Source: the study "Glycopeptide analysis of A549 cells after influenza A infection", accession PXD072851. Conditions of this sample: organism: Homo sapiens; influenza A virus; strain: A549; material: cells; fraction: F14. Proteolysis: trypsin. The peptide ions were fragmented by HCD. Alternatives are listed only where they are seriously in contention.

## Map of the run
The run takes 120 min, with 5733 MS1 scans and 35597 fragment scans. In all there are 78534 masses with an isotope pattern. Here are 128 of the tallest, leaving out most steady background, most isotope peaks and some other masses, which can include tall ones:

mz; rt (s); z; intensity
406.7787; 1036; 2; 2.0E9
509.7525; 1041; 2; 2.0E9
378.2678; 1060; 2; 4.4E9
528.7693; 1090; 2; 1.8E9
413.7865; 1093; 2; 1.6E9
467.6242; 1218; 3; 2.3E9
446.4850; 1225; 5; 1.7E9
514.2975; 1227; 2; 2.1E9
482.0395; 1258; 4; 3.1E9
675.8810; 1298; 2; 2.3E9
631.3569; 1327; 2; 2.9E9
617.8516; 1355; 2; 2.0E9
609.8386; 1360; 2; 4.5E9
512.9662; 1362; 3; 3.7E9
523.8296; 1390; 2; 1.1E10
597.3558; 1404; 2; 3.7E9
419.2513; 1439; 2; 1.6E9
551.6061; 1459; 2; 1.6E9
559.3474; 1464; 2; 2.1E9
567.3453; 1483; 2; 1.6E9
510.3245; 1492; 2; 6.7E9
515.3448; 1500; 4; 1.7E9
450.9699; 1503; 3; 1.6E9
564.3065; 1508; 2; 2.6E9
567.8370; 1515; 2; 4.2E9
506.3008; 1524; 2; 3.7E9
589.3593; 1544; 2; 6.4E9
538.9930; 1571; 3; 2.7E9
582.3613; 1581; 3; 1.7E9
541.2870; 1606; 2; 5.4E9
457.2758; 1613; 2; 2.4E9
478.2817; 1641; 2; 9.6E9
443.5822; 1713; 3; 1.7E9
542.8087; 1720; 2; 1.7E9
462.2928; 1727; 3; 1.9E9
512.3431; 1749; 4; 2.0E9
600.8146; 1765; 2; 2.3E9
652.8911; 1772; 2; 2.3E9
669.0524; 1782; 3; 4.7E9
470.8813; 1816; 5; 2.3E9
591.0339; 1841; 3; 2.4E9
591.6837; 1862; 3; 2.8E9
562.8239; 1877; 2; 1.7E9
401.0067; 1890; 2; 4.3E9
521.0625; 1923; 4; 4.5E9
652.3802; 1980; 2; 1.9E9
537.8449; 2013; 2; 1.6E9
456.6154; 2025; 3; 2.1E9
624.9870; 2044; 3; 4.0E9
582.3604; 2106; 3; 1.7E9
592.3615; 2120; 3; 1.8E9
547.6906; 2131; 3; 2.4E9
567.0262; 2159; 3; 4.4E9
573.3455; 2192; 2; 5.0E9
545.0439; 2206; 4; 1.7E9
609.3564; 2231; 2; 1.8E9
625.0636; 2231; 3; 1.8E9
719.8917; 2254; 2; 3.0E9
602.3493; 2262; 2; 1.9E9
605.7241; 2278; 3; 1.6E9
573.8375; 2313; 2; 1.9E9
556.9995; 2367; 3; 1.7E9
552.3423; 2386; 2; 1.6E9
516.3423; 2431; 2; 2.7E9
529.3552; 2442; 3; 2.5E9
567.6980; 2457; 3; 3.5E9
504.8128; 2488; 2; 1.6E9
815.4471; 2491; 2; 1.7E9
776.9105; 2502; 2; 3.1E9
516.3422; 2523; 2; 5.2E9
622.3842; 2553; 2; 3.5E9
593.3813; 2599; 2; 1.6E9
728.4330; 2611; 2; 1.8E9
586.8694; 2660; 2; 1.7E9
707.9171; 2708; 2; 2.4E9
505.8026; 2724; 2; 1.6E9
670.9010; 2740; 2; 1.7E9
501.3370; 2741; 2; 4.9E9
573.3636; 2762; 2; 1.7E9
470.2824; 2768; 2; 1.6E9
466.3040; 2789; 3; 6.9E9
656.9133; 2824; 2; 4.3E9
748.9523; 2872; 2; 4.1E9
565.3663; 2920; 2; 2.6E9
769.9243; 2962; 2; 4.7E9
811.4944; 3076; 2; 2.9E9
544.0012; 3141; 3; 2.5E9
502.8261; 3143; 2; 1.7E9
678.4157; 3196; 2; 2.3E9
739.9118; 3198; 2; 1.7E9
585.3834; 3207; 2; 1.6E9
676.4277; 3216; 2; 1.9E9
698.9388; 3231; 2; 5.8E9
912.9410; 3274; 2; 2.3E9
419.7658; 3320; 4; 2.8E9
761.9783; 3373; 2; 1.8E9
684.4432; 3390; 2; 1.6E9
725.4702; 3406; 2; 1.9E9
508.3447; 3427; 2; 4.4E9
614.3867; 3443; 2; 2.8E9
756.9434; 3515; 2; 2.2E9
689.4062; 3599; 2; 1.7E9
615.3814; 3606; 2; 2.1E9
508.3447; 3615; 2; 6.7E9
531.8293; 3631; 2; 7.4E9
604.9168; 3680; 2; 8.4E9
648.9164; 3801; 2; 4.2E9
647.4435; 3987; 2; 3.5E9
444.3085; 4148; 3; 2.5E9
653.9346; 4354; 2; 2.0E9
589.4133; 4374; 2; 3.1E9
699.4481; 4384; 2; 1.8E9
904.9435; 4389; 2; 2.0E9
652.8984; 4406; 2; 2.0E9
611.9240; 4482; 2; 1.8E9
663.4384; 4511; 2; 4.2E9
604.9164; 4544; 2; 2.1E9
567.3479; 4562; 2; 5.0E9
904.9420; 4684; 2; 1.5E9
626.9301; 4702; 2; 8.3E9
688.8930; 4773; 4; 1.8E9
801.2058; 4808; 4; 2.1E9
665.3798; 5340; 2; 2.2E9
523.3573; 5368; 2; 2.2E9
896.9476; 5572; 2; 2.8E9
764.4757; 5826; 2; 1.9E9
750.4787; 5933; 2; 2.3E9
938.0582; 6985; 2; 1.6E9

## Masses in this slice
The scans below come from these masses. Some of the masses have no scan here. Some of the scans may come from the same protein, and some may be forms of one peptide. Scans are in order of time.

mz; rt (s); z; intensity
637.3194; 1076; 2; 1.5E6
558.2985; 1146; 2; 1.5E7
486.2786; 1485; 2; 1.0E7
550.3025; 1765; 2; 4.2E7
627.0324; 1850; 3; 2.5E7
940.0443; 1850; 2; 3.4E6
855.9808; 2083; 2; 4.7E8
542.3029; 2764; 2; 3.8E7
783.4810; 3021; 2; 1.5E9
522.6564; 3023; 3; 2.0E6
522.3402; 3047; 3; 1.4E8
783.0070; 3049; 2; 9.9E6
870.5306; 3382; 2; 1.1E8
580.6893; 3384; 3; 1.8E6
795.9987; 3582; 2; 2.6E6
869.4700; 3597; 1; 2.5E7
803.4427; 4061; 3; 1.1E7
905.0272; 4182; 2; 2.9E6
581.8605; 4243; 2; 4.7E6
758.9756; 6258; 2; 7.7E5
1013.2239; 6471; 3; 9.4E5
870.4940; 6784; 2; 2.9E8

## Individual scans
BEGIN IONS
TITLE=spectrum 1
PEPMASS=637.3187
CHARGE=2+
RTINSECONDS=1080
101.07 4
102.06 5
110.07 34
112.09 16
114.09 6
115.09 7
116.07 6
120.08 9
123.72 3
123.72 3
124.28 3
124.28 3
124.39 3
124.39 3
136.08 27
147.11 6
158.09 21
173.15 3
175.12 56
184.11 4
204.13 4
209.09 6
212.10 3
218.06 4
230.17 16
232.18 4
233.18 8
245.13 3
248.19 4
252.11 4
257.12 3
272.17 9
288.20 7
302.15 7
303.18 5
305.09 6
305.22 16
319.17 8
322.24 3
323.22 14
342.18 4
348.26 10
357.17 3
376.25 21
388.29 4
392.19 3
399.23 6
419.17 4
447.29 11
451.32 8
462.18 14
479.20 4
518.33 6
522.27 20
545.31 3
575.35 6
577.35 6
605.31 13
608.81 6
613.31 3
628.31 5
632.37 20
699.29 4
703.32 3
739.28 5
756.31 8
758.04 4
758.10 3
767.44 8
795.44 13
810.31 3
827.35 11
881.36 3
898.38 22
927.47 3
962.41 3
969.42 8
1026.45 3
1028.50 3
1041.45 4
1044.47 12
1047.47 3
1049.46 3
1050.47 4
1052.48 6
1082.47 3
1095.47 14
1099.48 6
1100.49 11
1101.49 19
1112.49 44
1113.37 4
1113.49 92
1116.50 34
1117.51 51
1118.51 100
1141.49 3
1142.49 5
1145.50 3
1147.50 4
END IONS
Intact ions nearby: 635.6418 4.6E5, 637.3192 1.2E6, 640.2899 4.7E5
Assigned peaks:
- 175.12: y1+
- 319.17: y3+
- 479.20: y4+
- 699.29: y6+
- 756.31: y7+
- 827.35: y8+
- 898.38: y9+
- 376.25: b1+
- 447.29: b2+
- 518.33: b3+
- 575.35: b4+
- 632.37: b5+
- 795.44: b6+
- 158.09: y1-NH3+
- 245.13: y2-NH3+
- 302.15: y3-NH3+
- 462.18: y4-NH3+
- 739.28: y7-NH3+
- 810.31: y8-NH3+
- 881.36: y9-NH3+
- 348.26: a1+
- 767.44: a6+
- 628.31: precursor-H2O++
- 257.12: internal-AAGG
- 305.09: internal-C[+57.0215]GS
- 112.09: immonium R-NH3
- 136.08: immonium Y
- 305.22: intact tag
Interpretation: [+304.2071]-AAAGGYC[+57.0215]GSR
Posterior probability: 99%
From: Neutral amino acid transporter B(0) (SLC1A5, Q15758)

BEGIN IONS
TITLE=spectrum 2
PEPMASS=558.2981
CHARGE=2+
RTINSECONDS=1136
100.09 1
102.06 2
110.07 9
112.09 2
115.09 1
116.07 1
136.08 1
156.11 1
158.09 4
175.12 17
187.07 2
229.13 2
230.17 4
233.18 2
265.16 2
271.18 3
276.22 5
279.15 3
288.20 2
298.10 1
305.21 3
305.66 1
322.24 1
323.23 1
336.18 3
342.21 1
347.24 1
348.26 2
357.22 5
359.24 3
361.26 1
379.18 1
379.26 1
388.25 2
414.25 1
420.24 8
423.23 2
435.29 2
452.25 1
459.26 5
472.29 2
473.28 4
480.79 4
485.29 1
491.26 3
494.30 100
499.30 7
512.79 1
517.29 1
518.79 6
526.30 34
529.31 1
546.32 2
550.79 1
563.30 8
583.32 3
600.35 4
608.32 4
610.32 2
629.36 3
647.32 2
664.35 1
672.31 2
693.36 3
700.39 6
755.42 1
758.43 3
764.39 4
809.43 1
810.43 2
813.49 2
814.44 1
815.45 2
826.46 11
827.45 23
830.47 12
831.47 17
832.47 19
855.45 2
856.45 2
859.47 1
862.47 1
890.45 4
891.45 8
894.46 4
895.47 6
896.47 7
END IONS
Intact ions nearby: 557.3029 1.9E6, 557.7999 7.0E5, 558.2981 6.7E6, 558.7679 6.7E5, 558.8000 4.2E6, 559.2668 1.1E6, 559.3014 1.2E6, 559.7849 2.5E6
Assigned peaks:
- 175.12: y1+
- 288.20: y2+
- 359.24: y3+
- 563.30: y5+
- 664.35: y6+
- 452.25: b1+
- 610.32: b3+
- 158.09: y1-NH3+
- 271.18: y2-NH3+
- 342.21: y3-NH3+
- 499.30: y5-CH4SO+
- 600.35: y6-CH4SO+
- 647.32: y6-NH3+
- 546.32: b3-CH4SO+
- 693.36: b4-CH4SO+
- 764.39: b5-CH4SO+
- 526.30: precursor-CH4SO++
- 112.09: immonium R-NH3
- 305.21: intact tag
Interpretation: [+304.2071]-M[+15.9949]TGM[+15.9949]ALR
Posterior probability: 90%
From: Mitochondrial dicarboxylate carrier (SLC25A10, Q9UBX3)

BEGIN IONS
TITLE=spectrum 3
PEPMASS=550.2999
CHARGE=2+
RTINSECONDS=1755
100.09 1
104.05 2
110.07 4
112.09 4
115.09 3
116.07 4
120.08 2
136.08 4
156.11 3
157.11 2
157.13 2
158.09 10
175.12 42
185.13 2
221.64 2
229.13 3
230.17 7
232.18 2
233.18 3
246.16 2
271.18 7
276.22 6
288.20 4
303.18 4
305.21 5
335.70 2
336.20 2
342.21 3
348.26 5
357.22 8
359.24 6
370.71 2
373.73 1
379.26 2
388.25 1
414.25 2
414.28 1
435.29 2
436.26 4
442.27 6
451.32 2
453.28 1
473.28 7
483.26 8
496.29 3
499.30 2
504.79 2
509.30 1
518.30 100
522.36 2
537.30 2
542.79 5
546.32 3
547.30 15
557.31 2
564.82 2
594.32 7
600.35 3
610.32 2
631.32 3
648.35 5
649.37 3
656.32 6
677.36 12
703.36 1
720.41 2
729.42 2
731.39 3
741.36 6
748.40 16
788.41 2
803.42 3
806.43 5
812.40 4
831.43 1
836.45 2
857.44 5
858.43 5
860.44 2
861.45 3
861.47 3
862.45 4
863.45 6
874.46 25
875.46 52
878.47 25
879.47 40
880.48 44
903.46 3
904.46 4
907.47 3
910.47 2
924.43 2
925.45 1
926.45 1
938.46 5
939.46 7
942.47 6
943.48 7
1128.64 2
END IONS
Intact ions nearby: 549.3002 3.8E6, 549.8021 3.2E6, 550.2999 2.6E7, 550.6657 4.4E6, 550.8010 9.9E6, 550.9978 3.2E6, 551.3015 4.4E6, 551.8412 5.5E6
Compared with scan 2, the neutral mass is about 16.00 Da lighter. Recurring here: scan 2's b3+, y1+, y2+ and y3+. Shifted by that mass: scan 2's y5+ to 547.30, y6+ to 648.35.
Assigned peaks:
- 175.12: y1+
- 288.20: y2+
- 359.24: y3+
- 547.30: y5+
- 648.35: y6+
- 610.32: b3+
- 741.36: b4+
- 812.40: b5+
- 157.11: y1-H2O+
- 158.09: y1-NH3+
- 271.18: y2-NH3+
- 342.21: y3-NH3+
- 631.32: y6-NH3+
- 546.32: b3-CH4SO+
- 677.36: b4-CH4SO+
- 748.40: b5-CH4SO+
- 907.47: b6-H2O+
- 518.30: precursor-CH4SO++
- 104.05: immonium M
- 112.09: immonium R-NH3
- 305.21: intact tag
Interpretation: [+304.2071]-M[+15.9949]TGMALR
Posterior probability: 98%
From: Mitochondrial dicarboxylate carrier (SLC25A10, Q9UBX3)

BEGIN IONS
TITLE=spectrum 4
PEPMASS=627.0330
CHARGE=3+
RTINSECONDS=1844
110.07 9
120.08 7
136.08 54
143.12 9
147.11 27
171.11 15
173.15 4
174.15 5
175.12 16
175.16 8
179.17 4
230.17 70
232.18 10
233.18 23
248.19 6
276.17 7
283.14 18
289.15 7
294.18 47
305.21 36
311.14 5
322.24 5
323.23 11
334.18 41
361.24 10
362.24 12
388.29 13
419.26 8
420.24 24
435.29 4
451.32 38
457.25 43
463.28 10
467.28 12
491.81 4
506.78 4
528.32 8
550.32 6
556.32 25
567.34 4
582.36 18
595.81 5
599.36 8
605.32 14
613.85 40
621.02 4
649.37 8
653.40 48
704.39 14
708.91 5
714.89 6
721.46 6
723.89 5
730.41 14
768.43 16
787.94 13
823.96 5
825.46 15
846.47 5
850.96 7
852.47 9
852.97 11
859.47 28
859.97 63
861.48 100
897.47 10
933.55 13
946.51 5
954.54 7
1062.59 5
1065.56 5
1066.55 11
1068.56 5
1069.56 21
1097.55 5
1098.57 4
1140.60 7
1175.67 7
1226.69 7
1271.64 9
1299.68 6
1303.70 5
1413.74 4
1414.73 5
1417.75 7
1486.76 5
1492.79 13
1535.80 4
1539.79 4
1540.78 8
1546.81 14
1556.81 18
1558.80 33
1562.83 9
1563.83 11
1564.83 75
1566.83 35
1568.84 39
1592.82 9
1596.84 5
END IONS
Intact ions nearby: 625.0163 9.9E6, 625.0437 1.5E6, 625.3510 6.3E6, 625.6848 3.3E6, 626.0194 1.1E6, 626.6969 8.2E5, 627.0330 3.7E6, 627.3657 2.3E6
Assigned peaks:
- 451.32: y1+
- 582.36: y2+
- 653.40: y3+
- 768.43: y4+
- 897.47: y5+
- 708.91: y7++
- 362.24: b1+
- 463.28: b2+
- 550.32: b3+
- 491.81: b4++
- 1226.69: b6+
- 613.85: b6++
- 649.37: b7++
- 714.89: b8++
- 435.29: a2+
- 621.02: precursor-H2O+++
- 305.21: intact tag
Interpretation: [+304.2071]-GTSK[+304.2071]EDAMK[+304.2071]
Posterior probability: 99%
From: Acyl-CoA-binding protein (DBI, P07108)

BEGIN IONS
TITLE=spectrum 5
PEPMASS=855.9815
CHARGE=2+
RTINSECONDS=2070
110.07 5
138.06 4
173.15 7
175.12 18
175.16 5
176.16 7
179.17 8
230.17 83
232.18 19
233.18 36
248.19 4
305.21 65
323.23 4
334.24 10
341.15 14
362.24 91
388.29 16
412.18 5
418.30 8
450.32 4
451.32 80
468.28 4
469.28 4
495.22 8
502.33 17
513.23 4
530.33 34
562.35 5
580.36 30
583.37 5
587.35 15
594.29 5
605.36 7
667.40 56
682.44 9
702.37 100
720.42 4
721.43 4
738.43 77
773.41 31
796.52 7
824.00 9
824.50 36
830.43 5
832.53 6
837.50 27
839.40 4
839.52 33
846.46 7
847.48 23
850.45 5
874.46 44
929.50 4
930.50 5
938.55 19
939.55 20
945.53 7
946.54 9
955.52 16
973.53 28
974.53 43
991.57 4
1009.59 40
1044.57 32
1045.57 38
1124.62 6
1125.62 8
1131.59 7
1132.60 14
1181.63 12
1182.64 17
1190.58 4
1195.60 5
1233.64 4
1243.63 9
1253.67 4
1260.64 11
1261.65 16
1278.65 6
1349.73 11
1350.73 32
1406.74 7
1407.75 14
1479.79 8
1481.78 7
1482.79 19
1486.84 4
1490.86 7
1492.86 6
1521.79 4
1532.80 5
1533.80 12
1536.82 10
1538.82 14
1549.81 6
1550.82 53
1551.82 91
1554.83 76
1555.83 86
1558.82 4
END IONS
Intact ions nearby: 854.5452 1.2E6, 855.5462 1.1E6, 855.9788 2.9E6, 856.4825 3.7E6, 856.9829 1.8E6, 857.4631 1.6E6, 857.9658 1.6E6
Assigned peaks:
- 451.32: y1+
- 580.36: y2+
- 667.40: y3+
- 738.43: y4+
- 837.50: y5+
- 938.55: y6+
- 1009.59: y7+
- 1124.62: y8+
- 1181.63: y9+
- 1349.73: y11+
- 362.24: b1+
- 530.33: b3+
- 587.35: b4+
- 702.37: b5+
- 773.41: b6+
- 874.46: b7+
- 973.53: b8+
- 1044.57: b9+
- 1131.59: b10+
- 1260.64: b11+
- 562.35: y2-H2O+
- 720.42: y4-H2O+
- 991.57: y7-H2O+
- 955.52: b8-H2O+
- 334.24: a1+
- 502.33: a3+
- 846.46: a7+
- 945.53: a8+
- 847.48: precursor-NH3++
- 341.15: internal-PAGD
- 412.18: internal-PAGDA
- 513.23: internal-PAGDAT
- 305.21: intact tag
- 939.55: y6+ isotope
- 1045.57: b9+ isotope
- 1182.64: y9+ isotope
- 1261.65: b11+ isotope
Interpretation: [+304.2071]-GPAGDATVASEK[+304.2071]
Posterior probability: 99%
From: Neutral amino acid transporter B(0) (SLC1A5, Q15758)

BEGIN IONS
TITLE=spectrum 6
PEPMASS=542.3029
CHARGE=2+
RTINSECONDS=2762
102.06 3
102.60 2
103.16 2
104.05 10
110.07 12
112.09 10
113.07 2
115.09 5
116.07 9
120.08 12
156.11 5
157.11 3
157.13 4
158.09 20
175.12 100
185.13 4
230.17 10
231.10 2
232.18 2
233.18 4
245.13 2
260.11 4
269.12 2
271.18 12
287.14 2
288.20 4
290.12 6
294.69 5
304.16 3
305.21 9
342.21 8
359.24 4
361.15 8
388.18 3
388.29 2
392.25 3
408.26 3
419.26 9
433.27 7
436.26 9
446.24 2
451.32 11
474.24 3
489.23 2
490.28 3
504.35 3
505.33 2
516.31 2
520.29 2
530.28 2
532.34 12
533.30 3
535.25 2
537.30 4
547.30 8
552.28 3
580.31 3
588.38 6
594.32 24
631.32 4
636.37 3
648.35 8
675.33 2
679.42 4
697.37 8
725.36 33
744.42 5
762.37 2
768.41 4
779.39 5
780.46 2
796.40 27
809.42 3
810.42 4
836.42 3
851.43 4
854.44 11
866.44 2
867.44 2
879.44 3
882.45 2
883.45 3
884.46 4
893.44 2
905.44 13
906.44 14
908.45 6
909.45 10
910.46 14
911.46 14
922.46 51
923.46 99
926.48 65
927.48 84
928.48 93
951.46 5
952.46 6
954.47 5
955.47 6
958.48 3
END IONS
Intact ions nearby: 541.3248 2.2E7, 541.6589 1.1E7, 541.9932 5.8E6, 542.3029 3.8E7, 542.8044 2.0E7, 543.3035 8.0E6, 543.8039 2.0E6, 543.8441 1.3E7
Compared with scan 3, this peptide measures about 15.99 Da lighter. Shared peaks include that scan's y1+, y2+, y3+, y5+ and y6+. Shifted by that mass: that scan's b3+ to 594.32, b4+ to 725.36, b5+ to 796.40.
Assigned peaks:
- 175.12: y1+
- 288.20: y2+
- 359.24: y3+
- 490.28: y4+
- 547.30: y5+
- 648.35: y6+
- 436.26: b1+
- 537.30: b2+
- 594.32: b3+
- 725.36: b4+
- 796.40: b5+
- 157.11: y1-H2O+
- 158.09: y1-NH3+
- 271.18: y2-NH3+
- 342.21: y3-NH3+
- 530.28: y5-NH3+
- 631.32: y6-NH3+
- 408.26: a1+
- 697.37: a4+
- 768.41: a5+
- 533.30: precursor-H2O++
- 260.11: internal-GMA
- 290.12: internal-TGM
- 361.15: internal-TGMA
- 104.05: immonium M
- 112.09: immonium R-NH3
- 305.21: intact tag
Interpretation: [+304.2071]-MTGMALR
Posterior probability: 99%
From: Mitochondrial dicarboxylate carrier (SLC25A10, Q9UBX3)

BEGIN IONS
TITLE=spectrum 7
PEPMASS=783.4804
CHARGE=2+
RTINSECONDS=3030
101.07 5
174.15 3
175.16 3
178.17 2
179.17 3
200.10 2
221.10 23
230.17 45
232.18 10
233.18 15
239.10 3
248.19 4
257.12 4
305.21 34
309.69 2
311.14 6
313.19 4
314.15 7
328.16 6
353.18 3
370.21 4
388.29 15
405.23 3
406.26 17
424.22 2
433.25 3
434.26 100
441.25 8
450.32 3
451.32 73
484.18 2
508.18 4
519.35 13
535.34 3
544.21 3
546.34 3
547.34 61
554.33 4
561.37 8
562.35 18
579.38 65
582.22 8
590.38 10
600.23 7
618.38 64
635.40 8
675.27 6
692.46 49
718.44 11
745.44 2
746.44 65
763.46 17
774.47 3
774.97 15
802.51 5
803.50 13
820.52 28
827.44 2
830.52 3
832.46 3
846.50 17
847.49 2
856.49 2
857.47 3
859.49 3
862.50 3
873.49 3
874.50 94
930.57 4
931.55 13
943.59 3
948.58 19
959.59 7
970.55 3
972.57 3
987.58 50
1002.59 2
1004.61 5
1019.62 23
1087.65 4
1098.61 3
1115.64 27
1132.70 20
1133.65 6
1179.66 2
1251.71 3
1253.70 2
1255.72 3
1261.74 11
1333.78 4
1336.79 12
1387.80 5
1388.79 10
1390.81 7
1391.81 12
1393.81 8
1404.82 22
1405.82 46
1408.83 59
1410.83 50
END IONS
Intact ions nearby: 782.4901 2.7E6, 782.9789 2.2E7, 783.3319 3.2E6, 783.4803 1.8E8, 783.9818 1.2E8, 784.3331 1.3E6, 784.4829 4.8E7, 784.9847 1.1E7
Assigned peaks:
- 451.32: y1+
- 579.38: y2+
- 692.46: y3+
- 820.52: y4+
- 948.58: y5+
- 1019.62: y6+
- 1132.70: y7+
- 434.26: b1+
- 547.34: b2+
- 618.38: b3+
- 746.44: b4+
- 874.50: b5+
- 987.58: b6+
- 1115.64: b7+
- 561.37: y2-H2O+
- 562.35: y2-NH3+
- 802.51: y4-H2O+
- 803.50: y4-NH3+
- 931.55: y5-NH3+
- 1002.59: y6-NH3+
- 856.49: b5-H2O+
- 857.47: b5-NH3+
- 970.55: b6-NH3+
- 1098.61: b7-NH3+
- 406.26: a1+
- 519.35: a2+
- 590.38: a3+
- 718.44: a4+
- 846.50: a5+
- 959.59: a6+
- 1087.65: a7+
- 774.47: precursor-H2O++
- 774.97: precursor-NH3++
- 200.10: internal-AQ
- 257.12: internal-QQ
- 313.19: internal-LAQ
- 328.16: internal-AQQ
- 370.21: internal-QQI
- 441.25: internal-LAQQ
- 101.07: immonium Q
- 305.21: intact tag
Interpretation: [+304.2071]-ELAQQIQK[+304.2071]
Posterior probability: 99%
From: Eukaryotic initiation factor 4A-I (EIF4A1, P60842) (or a close relative)

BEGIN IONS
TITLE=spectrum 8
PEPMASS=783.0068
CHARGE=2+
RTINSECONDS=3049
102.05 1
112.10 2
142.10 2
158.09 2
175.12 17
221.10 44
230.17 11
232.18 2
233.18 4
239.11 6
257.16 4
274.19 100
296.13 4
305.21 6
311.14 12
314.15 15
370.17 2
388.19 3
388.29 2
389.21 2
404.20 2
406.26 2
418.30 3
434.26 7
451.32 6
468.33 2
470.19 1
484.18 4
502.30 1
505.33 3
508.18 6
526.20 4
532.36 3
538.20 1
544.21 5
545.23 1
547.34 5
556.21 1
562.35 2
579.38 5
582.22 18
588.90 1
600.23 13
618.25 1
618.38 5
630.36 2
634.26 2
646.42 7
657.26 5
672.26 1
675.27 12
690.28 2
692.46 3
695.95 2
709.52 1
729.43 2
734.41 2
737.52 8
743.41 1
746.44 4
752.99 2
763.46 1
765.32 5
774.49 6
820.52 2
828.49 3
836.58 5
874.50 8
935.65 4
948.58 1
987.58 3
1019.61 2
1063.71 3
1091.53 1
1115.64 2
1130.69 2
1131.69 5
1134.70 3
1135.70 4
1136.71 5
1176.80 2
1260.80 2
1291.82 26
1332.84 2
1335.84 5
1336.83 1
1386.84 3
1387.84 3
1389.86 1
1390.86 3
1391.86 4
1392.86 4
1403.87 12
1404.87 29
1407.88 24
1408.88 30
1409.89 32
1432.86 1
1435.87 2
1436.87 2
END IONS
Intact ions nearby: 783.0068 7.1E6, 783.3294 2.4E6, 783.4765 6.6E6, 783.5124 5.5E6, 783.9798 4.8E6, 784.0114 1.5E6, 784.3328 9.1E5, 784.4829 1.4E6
Assigned peaks:
- 175.12: y1+
- 274.19: y2+
- 389.21: y3+
- 502.30: y4+
- 630.36: y5+
- 729.43: y6+
- 828.49: y7+
- 737.52: b1+
- 836.58: b2+
- 935.65: b3+
- 1063.71: b4+
- 532.36: b4++
- 1176.80: b5+
- 588.90: b5++
- 1291.82: b6+
- 646.42: b6++
- 695.95: b7++
- 158.09: y1-NH3+
- 257.16: y2-NH3+
- 709.52: a1+
- 774.49: precursor-NH3++
- 305.21: intact tag
Interpretation: [+304.2071]-K[+304.2071]VVQLDVR
Posterior probability: 99%
From: Apoptosis-inducing factor 1, mitochondrial (AIFM1, O95831)
Further peaks fit a co-eluting peptide: [+304.2071]-ELAQQIQK[+304.2071], 2+, precursor 783.48. Ions: y1+ 451.32, b2+ 547.34, y2+ 579.38, b3+ 618.38, y3+ 692.46, b4+ 746.44, y4+ 820.52, b5+ 874.50, y5+ 948.58, b6+ 987.58, b7+ 1115.64

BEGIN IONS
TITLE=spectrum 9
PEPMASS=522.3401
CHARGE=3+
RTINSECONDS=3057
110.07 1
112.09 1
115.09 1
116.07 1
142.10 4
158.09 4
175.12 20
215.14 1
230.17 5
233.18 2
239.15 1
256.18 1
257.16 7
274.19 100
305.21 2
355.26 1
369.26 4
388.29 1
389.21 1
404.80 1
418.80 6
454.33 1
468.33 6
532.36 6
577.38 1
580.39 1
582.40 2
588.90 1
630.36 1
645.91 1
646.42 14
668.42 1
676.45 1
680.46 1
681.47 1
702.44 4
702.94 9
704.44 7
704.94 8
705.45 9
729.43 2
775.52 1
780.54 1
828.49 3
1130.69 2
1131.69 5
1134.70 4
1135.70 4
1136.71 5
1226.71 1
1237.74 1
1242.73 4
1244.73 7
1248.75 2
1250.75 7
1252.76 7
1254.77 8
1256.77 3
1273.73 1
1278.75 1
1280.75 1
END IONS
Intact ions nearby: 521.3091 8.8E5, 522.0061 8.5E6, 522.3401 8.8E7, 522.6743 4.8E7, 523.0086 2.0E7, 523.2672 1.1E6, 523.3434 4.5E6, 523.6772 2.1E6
The same neutral mass as scan 8, in a different charge state and at about the same time. The peaks in common include that scan's b5++, b6++, y1+, y2+, y3+, y5+, y6+ and y7+.
Assigned peaks:
- 175.12: y1+
- 274.19: y2+
- 389.21: y3+
- 630.36: y5+
- 729.43: y6+
- 828.49: y7+
- 369.26: b1++
- 418.80: b2++
- 468.33: b3++
- 532.36: b4++
- 588.90: b5++
- 646.42: b6++
- 158.09: y1-NH3+
- 256.18: y2-H2O+
- 257.16: y2-NH3+
- 580.39: b5-NH3++
- 112.09: immonium R-NH3
- 305.21: intact tag
Interpretation: [+304.2071]-K[+304.2071]VVQLDVR
Posterior probability: 99%
From: Apoptosis-inducing factor 1, mitochondrial (AIFM1, O95831)

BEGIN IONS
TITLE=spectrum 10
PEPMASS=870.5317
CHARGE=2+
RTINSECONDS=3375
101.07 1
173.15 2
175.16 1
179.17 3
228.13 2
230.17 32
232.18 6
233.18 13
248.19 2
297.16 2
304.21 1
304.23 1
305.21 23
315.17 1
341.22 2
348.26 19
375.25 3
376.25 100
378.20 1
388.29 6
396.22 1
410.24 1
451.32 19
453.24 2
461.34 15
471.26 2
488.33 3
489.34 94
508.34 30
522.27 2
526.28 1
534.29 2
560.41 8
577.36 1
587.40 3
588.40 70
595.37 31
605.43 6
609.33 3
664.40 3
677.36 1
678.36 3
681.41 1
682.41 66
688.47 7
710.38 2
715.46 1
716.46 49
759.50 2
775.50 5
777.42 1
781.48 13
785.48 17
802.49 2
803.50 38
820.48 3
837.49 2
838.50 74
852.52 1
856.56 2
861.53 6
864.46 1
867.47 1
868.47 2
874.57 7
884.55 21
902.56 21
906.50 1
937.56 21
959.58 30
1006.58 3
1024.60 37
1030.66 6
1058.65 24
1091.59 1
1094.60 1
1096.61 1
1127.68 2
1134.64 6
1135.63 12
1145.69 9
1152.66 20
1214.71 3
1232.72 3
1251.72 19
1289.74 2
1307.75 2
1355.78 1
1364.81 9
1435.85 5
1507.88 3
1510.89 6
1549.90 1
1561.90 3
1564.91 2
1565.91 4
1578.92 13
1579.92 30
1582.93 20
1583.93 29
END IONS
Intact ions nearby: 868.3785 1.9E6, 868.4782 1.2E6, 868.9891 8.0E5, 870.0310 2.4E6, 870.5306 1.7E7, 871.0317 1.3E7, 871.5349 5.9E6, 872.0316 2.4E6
Assigned peaks:
- 451.32: y1+
- 508.34: y2+
- 595.37: y3+
- 682.41: y4+
- 781.48: y5+
- 838.50: y6+
- 937.56: y7+
- 1024.60: y8+
- 1152.66: y9+
- 1251.72: y10+
- 1364.81: y11+
- 376.25: b1+
- 489.34: b2+
- 588.40: b3+
- 716.46: b4+
- 803.50: b5+
- 902.56: b6+
- 959.58: b7+
- 1058.65: b8+
- 1145.69: b9+
- 1232.72: b10+
- 1289.74: b11+
- 577.36: y3-H2O+
- 664.40: y4-H2O+
- 820.48: y6-H2O+
- 1006.58: y8-H2O+
- 1134.64: y9-H2O+
- 1135.63: y9-NH3+
- 785.48: b5-H2O+
- 884.55: b6-H2O+
- 1127.68: b9-H2O+
- 1214.71: b10-H2O+
- 348.26: a1+
- 461.34: a2+
- 560.41: a3+
- 688.47: a4+
- 775.50: a5+
- 874.57: a6+
- 1030.66: a8+
- 861.53: precursor-H2O++
- 228.13: internal-VQ
- 297.16: internal-VQS-H2O
- 315.17: internal-VQS
- 341.22: internal-IVQ
- 101.07: immonium Q
- 305.21: intact tag
Interpretation: [+304.2071]-AIVQSVGVSSGK[+304.2071]
Posterior probability: 99%
From: Apoptosis-inducing factor 1, mitochondrial (AIFM1, O95831)

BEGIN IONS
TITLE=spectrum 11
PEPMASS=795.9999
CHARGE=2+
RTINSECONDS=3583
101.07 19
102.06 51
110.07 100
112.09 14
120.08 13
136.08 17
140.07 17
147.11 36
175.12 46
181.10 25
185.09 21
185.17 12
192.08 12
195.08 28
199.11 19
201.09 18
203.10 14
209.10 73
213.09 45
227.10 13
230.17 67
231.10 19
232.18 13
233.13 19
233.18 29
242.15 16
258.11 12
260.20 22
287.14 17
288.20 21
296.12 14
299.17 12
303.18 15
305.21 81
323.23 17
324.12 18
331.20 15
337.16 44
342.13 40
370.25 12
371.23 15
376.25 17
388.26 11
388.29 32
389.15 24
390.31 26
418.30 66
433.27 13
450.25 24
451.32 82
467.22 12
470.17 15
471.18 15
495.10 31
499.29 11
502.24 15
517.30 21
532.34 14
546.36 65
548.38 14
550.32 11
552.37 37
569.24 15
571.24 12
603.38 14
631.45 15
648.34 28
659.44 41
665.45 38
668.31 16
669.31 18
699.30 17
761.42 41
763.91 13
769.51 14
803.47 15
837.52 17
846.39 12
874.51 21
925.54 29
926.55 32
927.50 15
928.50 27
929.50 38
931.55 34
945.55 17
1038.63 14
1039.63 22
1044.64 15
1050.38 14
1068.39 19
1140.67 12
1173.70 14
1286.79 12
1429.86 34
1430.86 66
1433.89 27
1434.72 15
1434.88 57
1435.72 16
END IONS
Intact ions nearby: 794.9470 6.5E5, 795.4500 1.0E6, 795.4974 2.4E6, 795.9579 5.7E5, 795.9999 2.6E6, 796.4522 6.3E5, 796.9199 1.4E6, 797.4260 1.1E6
Assigned peaks:
- 451.32: y1+
- 552.37: y2+
- 665.45: y3+
- 931.55: y5+
- 1044.64: y6+
- 418.30: b1+
- 546.36: b2+
- 659.44: b3+
- 925.54: b5+
- 1038.63: b6+
- 390.31: a1+
- 631.45: a3+
- 101.07: immonium Q
- 102.06: immonium E
- 110.07: immonium H
- 305.21: intact tag
- 926.55: b5+ isotope
- 1039.63: b6+ isotope
Interpretation: [+304.2071]-LQLHELTK[+304.2071] picked at isotope +1
Posterior probability: 98%
From: Lysine-specific demethylase 6A (KDM6A, O15550) (or a close relative)

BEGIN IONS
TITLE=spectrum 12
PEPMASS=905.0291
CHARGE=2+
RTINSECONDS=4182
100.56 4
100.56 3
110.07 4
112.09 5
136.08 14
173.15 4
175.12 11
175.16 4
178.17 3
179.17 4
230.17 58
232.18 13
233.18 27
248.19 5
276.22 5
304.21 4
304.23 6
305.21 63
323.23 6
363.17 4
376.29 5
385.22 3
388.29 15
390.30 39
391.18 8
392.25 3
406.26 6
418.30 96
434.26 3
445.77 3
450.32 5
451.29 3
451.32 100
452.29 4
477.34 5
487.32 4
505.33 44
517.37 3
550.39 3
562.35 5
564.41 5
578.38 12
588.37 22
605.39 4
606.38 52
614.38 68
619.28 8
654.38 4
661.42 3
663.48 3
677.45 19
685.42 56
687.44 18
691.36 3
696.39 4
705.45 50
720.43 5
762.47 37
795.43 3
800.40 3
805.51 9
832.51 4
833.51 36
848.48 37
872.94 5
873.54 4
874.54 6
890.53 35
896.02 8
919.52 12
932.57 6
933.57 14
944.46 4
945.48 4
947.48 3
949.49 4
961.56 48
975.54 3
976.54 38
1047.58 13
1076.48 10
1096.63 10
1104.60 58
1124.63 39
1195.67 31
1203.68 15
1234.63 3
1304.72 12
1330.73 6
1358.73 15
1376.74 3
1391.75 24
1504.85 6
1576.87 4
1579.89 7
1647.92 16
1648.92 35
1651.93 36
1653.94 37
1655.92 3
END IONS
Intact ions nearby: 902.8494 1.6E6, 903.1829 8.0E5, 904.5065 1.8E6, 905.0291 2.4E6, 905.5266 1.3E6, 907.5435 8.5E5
Assigned peaks:
- 451.32: y1+
- 614.38: y2+
- 685.42: y3+
- 848.48: y4+
- 919.52: y5+
- 976.54: y6+
- 1047.58: y7+
- 1104.60: y8+
- 1203.68: y9+
- 1304.72: y10+
- 1391.75: y11+
- 418.30: b1+
- 505.33: b2+
- 606.38: b3+
- 705.45: b4+
- 762.47: b5+
- 833.51: b6+
- 890.53: b7+
- 961.56: b8+
- 1124.63: b9+
- 1195.67: b10+
- 1358.73: b11+
- 487.32: b2-H2O+
- 588.37: b3-H2O+
- 687.44: b4-H2O+
- 390.30: a1+
- 477.34: a2+
- 578.38: a3+
- 677.45: a4+
- 805.51: a6+
- 933.57: a8+
- 1096.63: a9+
- 1330.73: a11+
- 896.02: precursor-H2O++
- 363.17: internal-AGAY
- 136.08: immonium Y
- 305.21: intact tag
Interpretation: [+304.2071]-LSTVGAGAYAYK[+304.2071]
Posterior probability: 99%
From: Apoptosis-inducing factor 1, mitochondrial (AIFM1, O95831)

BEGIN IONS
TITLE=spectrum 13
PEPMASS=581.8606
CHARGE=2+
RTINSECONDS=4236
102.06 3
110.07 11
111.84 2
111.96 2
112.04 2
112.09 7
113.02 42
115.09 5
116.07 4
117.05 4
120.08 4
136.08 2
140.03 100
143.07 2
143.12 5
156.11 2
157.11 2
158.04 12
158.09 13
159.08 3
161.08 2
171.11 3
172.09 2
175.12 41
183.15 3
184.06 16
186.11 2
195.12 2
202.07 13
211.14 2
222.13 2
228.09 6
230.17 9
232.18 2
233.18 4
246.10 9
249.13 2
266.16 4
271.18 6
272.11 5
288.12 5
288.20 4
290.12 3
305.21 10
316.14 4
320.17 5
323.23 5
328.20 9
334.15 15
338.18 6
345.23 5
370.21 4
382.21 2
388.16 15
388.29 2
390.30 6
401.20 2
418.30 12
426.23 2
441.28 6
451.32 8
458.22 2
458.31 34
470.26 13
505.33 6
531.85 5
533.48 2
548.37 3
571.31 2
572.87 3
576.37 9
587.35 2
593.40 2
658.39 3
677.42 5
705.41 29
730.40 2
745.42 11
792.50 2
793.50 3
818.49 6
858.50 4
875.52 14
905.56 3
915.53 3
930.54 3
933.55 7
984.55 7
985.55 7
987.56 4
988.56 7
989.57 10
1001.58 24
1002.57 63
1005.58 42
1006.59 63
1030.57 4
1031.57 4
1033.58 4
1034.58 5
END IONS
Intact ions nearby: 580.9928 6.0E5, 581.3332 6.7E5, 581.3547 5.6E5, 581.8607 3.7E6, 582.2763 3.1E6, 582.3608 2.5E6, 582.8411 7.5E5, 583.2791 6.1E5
Assigned peaks:
- 175.12: y1+
- 288.20: y2+
- 345.23: y3+
- 458.31: y4+
- 587.35: y5+
- 658.39: y6+
- 745.42: y7+
- 418.30: b1+
- 505.33: b2+
- 576.37: b3+
- 705.41: b4+
- 818.49: b5+
- 875.52: b6+
- 157.11: y1-H2O+
- 158.09: y1-NH3+
- 271.18: y2-NH3+
- 328.20: y3-NH3+
- 441.28: y4-NH3+
- 390.30: a1+
- 548.37: a3+
- 677.42: a4+
- 288.12: internal-SAE
- 401.20: internal-SAEL
- 102.06: immonium E
- 112.09: immonium R-NH3
- 305.21: intact tag
Interpretation: [+304.2071]-LSAELGLR
Posterior probability: 99%
From: Carbohydrate sulfotransferase 3 (CHST3, Q7LGC8)

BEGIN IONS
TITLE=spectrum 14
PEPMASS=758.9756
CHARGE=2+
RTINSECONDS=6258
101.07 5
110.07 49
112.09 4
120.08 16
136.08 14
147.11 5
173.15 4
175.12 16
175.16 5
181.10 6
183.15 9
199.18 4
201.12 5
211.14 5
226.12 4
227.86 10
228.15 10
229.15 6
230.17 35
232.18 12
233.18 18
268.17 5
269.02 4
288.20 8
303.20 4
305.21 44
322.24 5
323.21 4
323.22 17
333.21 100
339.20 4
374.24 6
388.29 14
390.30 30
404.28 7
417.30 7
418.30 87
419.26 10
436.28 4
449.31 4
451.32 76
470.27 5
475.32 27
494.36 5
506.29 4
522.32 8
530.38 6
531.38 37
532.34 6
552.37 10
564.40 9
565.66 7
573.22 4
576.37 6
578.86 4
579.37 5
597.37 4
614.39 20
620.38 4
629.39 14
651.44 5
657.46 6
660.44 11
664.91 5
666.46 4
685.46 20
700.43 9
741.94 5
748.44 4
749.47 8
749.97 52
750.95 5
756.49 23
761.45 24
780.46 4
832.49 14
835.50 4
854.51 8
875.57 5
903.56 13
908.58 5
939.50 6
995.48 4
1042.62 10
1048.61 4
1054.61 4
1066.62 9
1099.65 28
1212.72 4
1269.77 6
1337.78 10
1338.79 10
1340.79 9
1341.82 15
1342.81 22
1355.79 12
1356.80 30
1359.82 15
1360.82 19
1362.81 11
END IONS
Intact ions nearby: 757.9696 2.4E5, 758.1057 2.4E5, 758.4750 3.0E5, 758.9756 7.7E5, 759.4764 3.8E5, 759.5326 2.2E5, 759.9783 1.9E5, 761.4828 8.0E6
Assigned peaks:
- 451.32: y1+
- 614.39: y2+
- 761.45: y3+
- 832.49: y4+
- 1042.62: y6+
- 1099.65: y7+
- 418.30: b1+
- 475.32: b2+
- 685.46: b4+
- 756.49: b5+
- 903.56: b6+
- 1066.62: b7+
- 1048.61: b7-H2O+
- 390.30: a1+
- 657.46: a4+
- 875.57: a6+
- 749.97: precursor-H2O++
- 268.17: internal-GPL
- 339.20: internal-GPLA
- 120.08: immonium F
- 136.08: immonium Y
- 305.21: intact tag
Interpretation: [+304.2071]-LGPLAFYK[+304.2071]
Posterior probability: 99%
From: Mitochondrial dicarboxylate carrier (SLC25A10, Q9UBX3)

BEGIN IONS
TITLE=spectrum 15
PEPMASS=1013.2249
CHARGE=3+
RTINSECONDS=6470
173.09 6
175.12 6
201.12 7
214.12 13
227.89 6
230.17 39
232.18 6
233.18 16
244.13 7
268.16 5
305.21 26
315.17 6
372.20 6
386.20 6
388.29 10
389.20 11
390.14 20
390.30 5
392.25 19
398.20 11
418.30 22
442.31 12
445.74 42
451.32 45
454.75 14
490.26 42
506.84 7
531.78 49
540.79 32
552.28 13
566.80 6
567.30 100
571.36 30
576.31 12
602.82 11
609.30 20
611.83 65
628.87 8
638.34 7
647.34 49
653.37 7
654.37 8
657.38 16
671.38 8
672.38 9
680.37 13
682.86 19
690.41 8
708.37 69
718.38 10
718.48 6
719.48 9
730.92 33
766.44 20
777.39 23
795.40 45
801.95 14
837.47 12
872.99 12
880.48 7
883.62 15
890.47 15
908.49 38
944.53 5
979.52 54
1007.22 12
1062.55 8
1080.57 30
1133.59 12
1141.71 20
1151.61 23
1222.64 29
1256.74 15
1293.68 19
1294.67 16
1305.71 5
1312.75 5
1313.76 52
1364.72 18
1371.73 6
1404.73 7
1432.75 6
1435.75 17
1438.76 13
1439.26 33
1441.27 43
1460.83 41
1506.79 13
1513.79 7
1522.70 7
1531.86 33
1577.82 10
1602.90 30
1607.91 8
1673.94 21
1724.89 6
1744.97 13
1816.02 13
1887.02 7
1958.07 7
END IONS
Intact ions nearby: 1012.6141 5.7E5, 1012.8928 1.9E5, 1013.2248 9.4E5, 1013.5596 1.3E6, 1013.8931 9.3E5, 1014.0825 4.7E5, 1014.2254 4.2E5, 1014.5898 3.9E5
Assigned peaks:
- 451.32: y1+
- 883.62: y2+
- 442.31: y2++
- 506.84: y3++
- 1141.71: y4+
- 571.36: y4++
- 1256.74: y5+
- 628.87: y5++
- 1313.76: y6+
- 657.38: y6++
- 1460.83: y7+
- 730.92: y7++
- 1531.86: y8+
- 766.44: y8++
- 1602.90: y9+
- 801.95: y9++
- 1673.94: y10+
- 837.47: y10++
- 1744.97: y11+
- 872.99: y11++
- 1816.02: y12+
- 1958.07: y14+
- 392.25: b1+
- 552.28: b2+
- 609.30: b3+
- 708.37: b4+
- 795.40: b5+
- 908.49: b6+
- 979.52: b7+
- 1080.57: b8+
- 1151.61: b9+
- 1222.64: b10+
- 1293.68: b11+
- 1364.72: b12+
- 1435.75: b13+
- 1506.79: b14+
- 1577.82: b15+
- 1724.89: b16+
- 777.39: b5-H2O+
- 890.47: b6-H2O+
- 1062.55: b8-H2O+
- 1133.59: b9-H2O+
- 680.37: a4+
- 1007.22: precursor-H2O+++
- 173.09: internal-AT
- 201.12: internal-SL
- 214.12: internal-AAA
- 244.13: internal-GVS
- 315.17: internal-ATAA
- 305.21: intact tag
Interpretation: [+304.2071]-SC[+57.0215]GVSLATAAAAAAAFGDEEK[+304.2071]K[+304.2071]
Posterior probability: 99%
From: Lysine-specific demethylase 6A (KDM6A, O15550)

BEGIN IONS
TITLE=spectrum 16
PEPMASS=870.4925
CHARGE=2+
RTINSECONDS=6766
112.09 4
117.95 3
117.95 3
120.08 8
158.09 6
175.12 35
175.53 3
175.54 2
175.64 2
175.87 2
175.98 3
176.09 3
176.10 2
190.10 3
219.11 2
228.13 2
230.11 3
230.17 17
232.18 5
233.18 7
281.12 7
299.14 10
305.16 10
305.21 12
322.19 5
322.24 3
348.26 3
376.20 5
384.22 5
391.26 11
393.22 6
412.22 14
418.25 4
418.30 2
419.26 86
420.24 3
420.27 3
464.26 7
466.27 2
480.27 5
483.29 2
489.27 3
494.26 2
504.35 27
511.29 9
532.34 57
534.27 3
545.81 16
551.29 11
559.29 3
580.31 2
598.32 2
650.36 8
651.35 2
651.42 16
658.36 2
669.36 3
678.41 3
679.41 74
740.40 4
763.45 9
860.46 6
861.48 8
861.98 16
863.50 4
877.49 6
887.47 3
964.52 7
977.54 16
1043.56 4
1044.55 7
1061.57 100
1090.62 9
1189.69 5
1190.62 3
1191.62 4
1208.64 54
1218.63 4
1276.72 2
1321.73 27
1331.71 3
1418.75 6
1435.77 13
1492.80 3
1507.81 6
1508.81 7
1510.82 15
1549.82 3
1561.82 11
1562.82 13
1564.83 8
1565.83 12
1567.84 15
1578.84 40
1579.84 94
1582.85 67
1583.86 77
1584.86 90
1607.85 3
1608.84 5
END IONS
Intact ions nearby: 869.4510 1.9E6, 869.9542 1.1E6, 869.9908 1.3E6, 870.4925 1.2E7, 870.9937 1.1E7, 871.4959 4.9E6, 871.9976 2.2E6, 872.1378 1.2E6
Assigned peaks:
- 175.12: y1+
- 322.19: y2+
- 393.22: y3+
- 464.26: y4+
- 551.29: y5+
- 650.36: y6+
- 763.45: y7+
- 877.49: y8+
- 964.52: y9+
- 1061.57: y10+
- 1208.64: y11+
- 1321.73: y12+
- 419.26: b1+
- 532.34: b2+
- 679.41: b3+
- 863.50: b5+
- 977.54: b6+
- 1090.62: b7+
- 1189.69: b8+
- 1276.72: b9+
- 158.09: y1-NH3+
- 305.16: y2-NH3+
- 376.20: y3-NH3+
- 534.27: y5-NH3+
- 860.46: y8-NH3+
- 1043.56: y10-H2O+
- 1044.55: y10-NH3+
- 1190.62: y11-H2O+
- 1191.62: y11-NH3+
- 391.26: a1+
- 504.35: a2+
- 651.42: a3+
- 861.48: precursor-H2O++
- 861.98: precursor-NH3++
- 219.11: internal-AF
- 228.13: internal-NL
- 230.11: internal-SAA
- 281.12: internal-PSN-H2O
- 299.14: internal-PSN
- 412.22: internal-PSNL
- 511.29: internal-PSNLV
- 598.32: internal-PSNLVS
- 112.09: immonium R-NH3
- 120.08: immonium F
- 305.21: intact tag
Interpretation: [+304.2071]-NIFPSNLVSAAFR
Posterior probability: 99%
From: Neutral amino acid transporter B(0) (SLC1A5, Q15758)

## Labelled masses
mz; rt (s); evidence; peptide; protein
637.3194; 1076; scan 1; [+304.2071]-AAAGGYC[+57.0215]GSR; SLC1A5
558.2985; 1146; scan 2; [+304.2071]-M[+15.9949]TGM[+15.9949]ALR; SLC25A10
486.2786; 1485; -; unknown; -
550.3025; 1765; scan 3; [+304.2071]-M[+15.9949]TGMALR; SLC25A10
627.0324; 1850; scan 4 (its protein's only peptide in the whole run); [+304.2071]-GTSK[+304.2071]EDAMK[+304.2071]; DBI (rests on one peptide)
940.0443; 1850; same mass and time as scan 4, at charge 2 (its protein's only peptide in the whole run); [+304.2071]-GTSK[+304.2071]EDAMK[+304.2071]; DBI (rests on one peptide)
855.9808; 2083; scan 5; [+304.2071]-GPAGDATVASEK[+304.2071]; SLC1A5
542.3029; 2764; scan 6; [+304.2071]-MTGMALR; SLC25A10
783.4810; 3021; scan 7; [+304.2071]-ELAQQIQK[+304.2071]; EIF4A1 (or a close relative)
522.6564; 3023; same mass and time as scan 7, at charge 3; [+304.2071]-ELAQQIQK[+304.2071]; EIF4A1 (or a close relative)
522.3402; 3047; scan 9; [+304.2071]-K[+304.2071]VVQLDVR; AIFM1
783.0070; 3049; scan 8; [+304.2071]-K[+304.2071]VVQLDVR; AIFM1
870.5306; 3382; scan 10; [+304.2071]-AIVQSVGVSSGK[+304.2071]; AIFM1
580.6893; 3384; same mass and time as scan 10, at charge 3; [+304.2071]-AIVQSVGVSSGK[+304.2071]; AIFM1
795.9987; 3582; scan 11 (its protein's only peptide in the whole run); [+304.2071]-LQLHELTK[+304.2071] picked at isotope +1; KDM6A (or a close relative) (rests on one peptide)
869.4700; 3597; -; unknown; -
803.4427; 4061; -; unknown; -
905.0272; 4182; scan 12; [+304.2071]-LSTVGAGAYAYK[+304.2071]; AIFM1
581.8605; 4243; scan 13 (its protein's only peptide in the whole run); [+304.2071]-LSAELGLR; CHST3 (rests on one peptide)
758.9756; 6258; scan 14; [+304.2071]-LGPLAFYK[+304.2071]; SLC25A10
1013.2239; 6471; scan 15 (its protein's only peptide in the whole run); [+304.2071]-SC[+57.0215]GVSLATAAAAAAAFGDEEK[+304.2071]K[+304.2071]; KDM6A (rests on one peptide)
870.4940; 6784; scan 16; [+304.2071]-NIFPSNLVSAAFR; SLC1A5

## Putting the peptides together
- Scans 1, 5 and 16: 3 peptides of Neutral amino acid transporter B(0) (SLC1A5, Q15758). These scans cover residues 33-42, 190-202 and 526-537 of its 541 residues.
- Scans 2, 3, 6 and 14: 2 peptides of Mitochondrial dicarboxylate carrier (SLC25A10, Q9UBX3). These scans cover residues 44-50 and 247-254 of its 287 residues.
- Scans 8, 9, 10 and 12: 3 peptides of Apoptosis-inducing factor 1, mitochondrial (AIFM1, O95831). These scans cover residues 75-86, 232-239 and 367-378 of its 613 residues.
- Scans 11 and 15: 2 peptides of Lysine-specific demethylase 6A (KDM6A, O15550). These scans cover residues 3-24 and 1098-1105 of its 1401 residues. 1 of the peptides could also come from a close relative.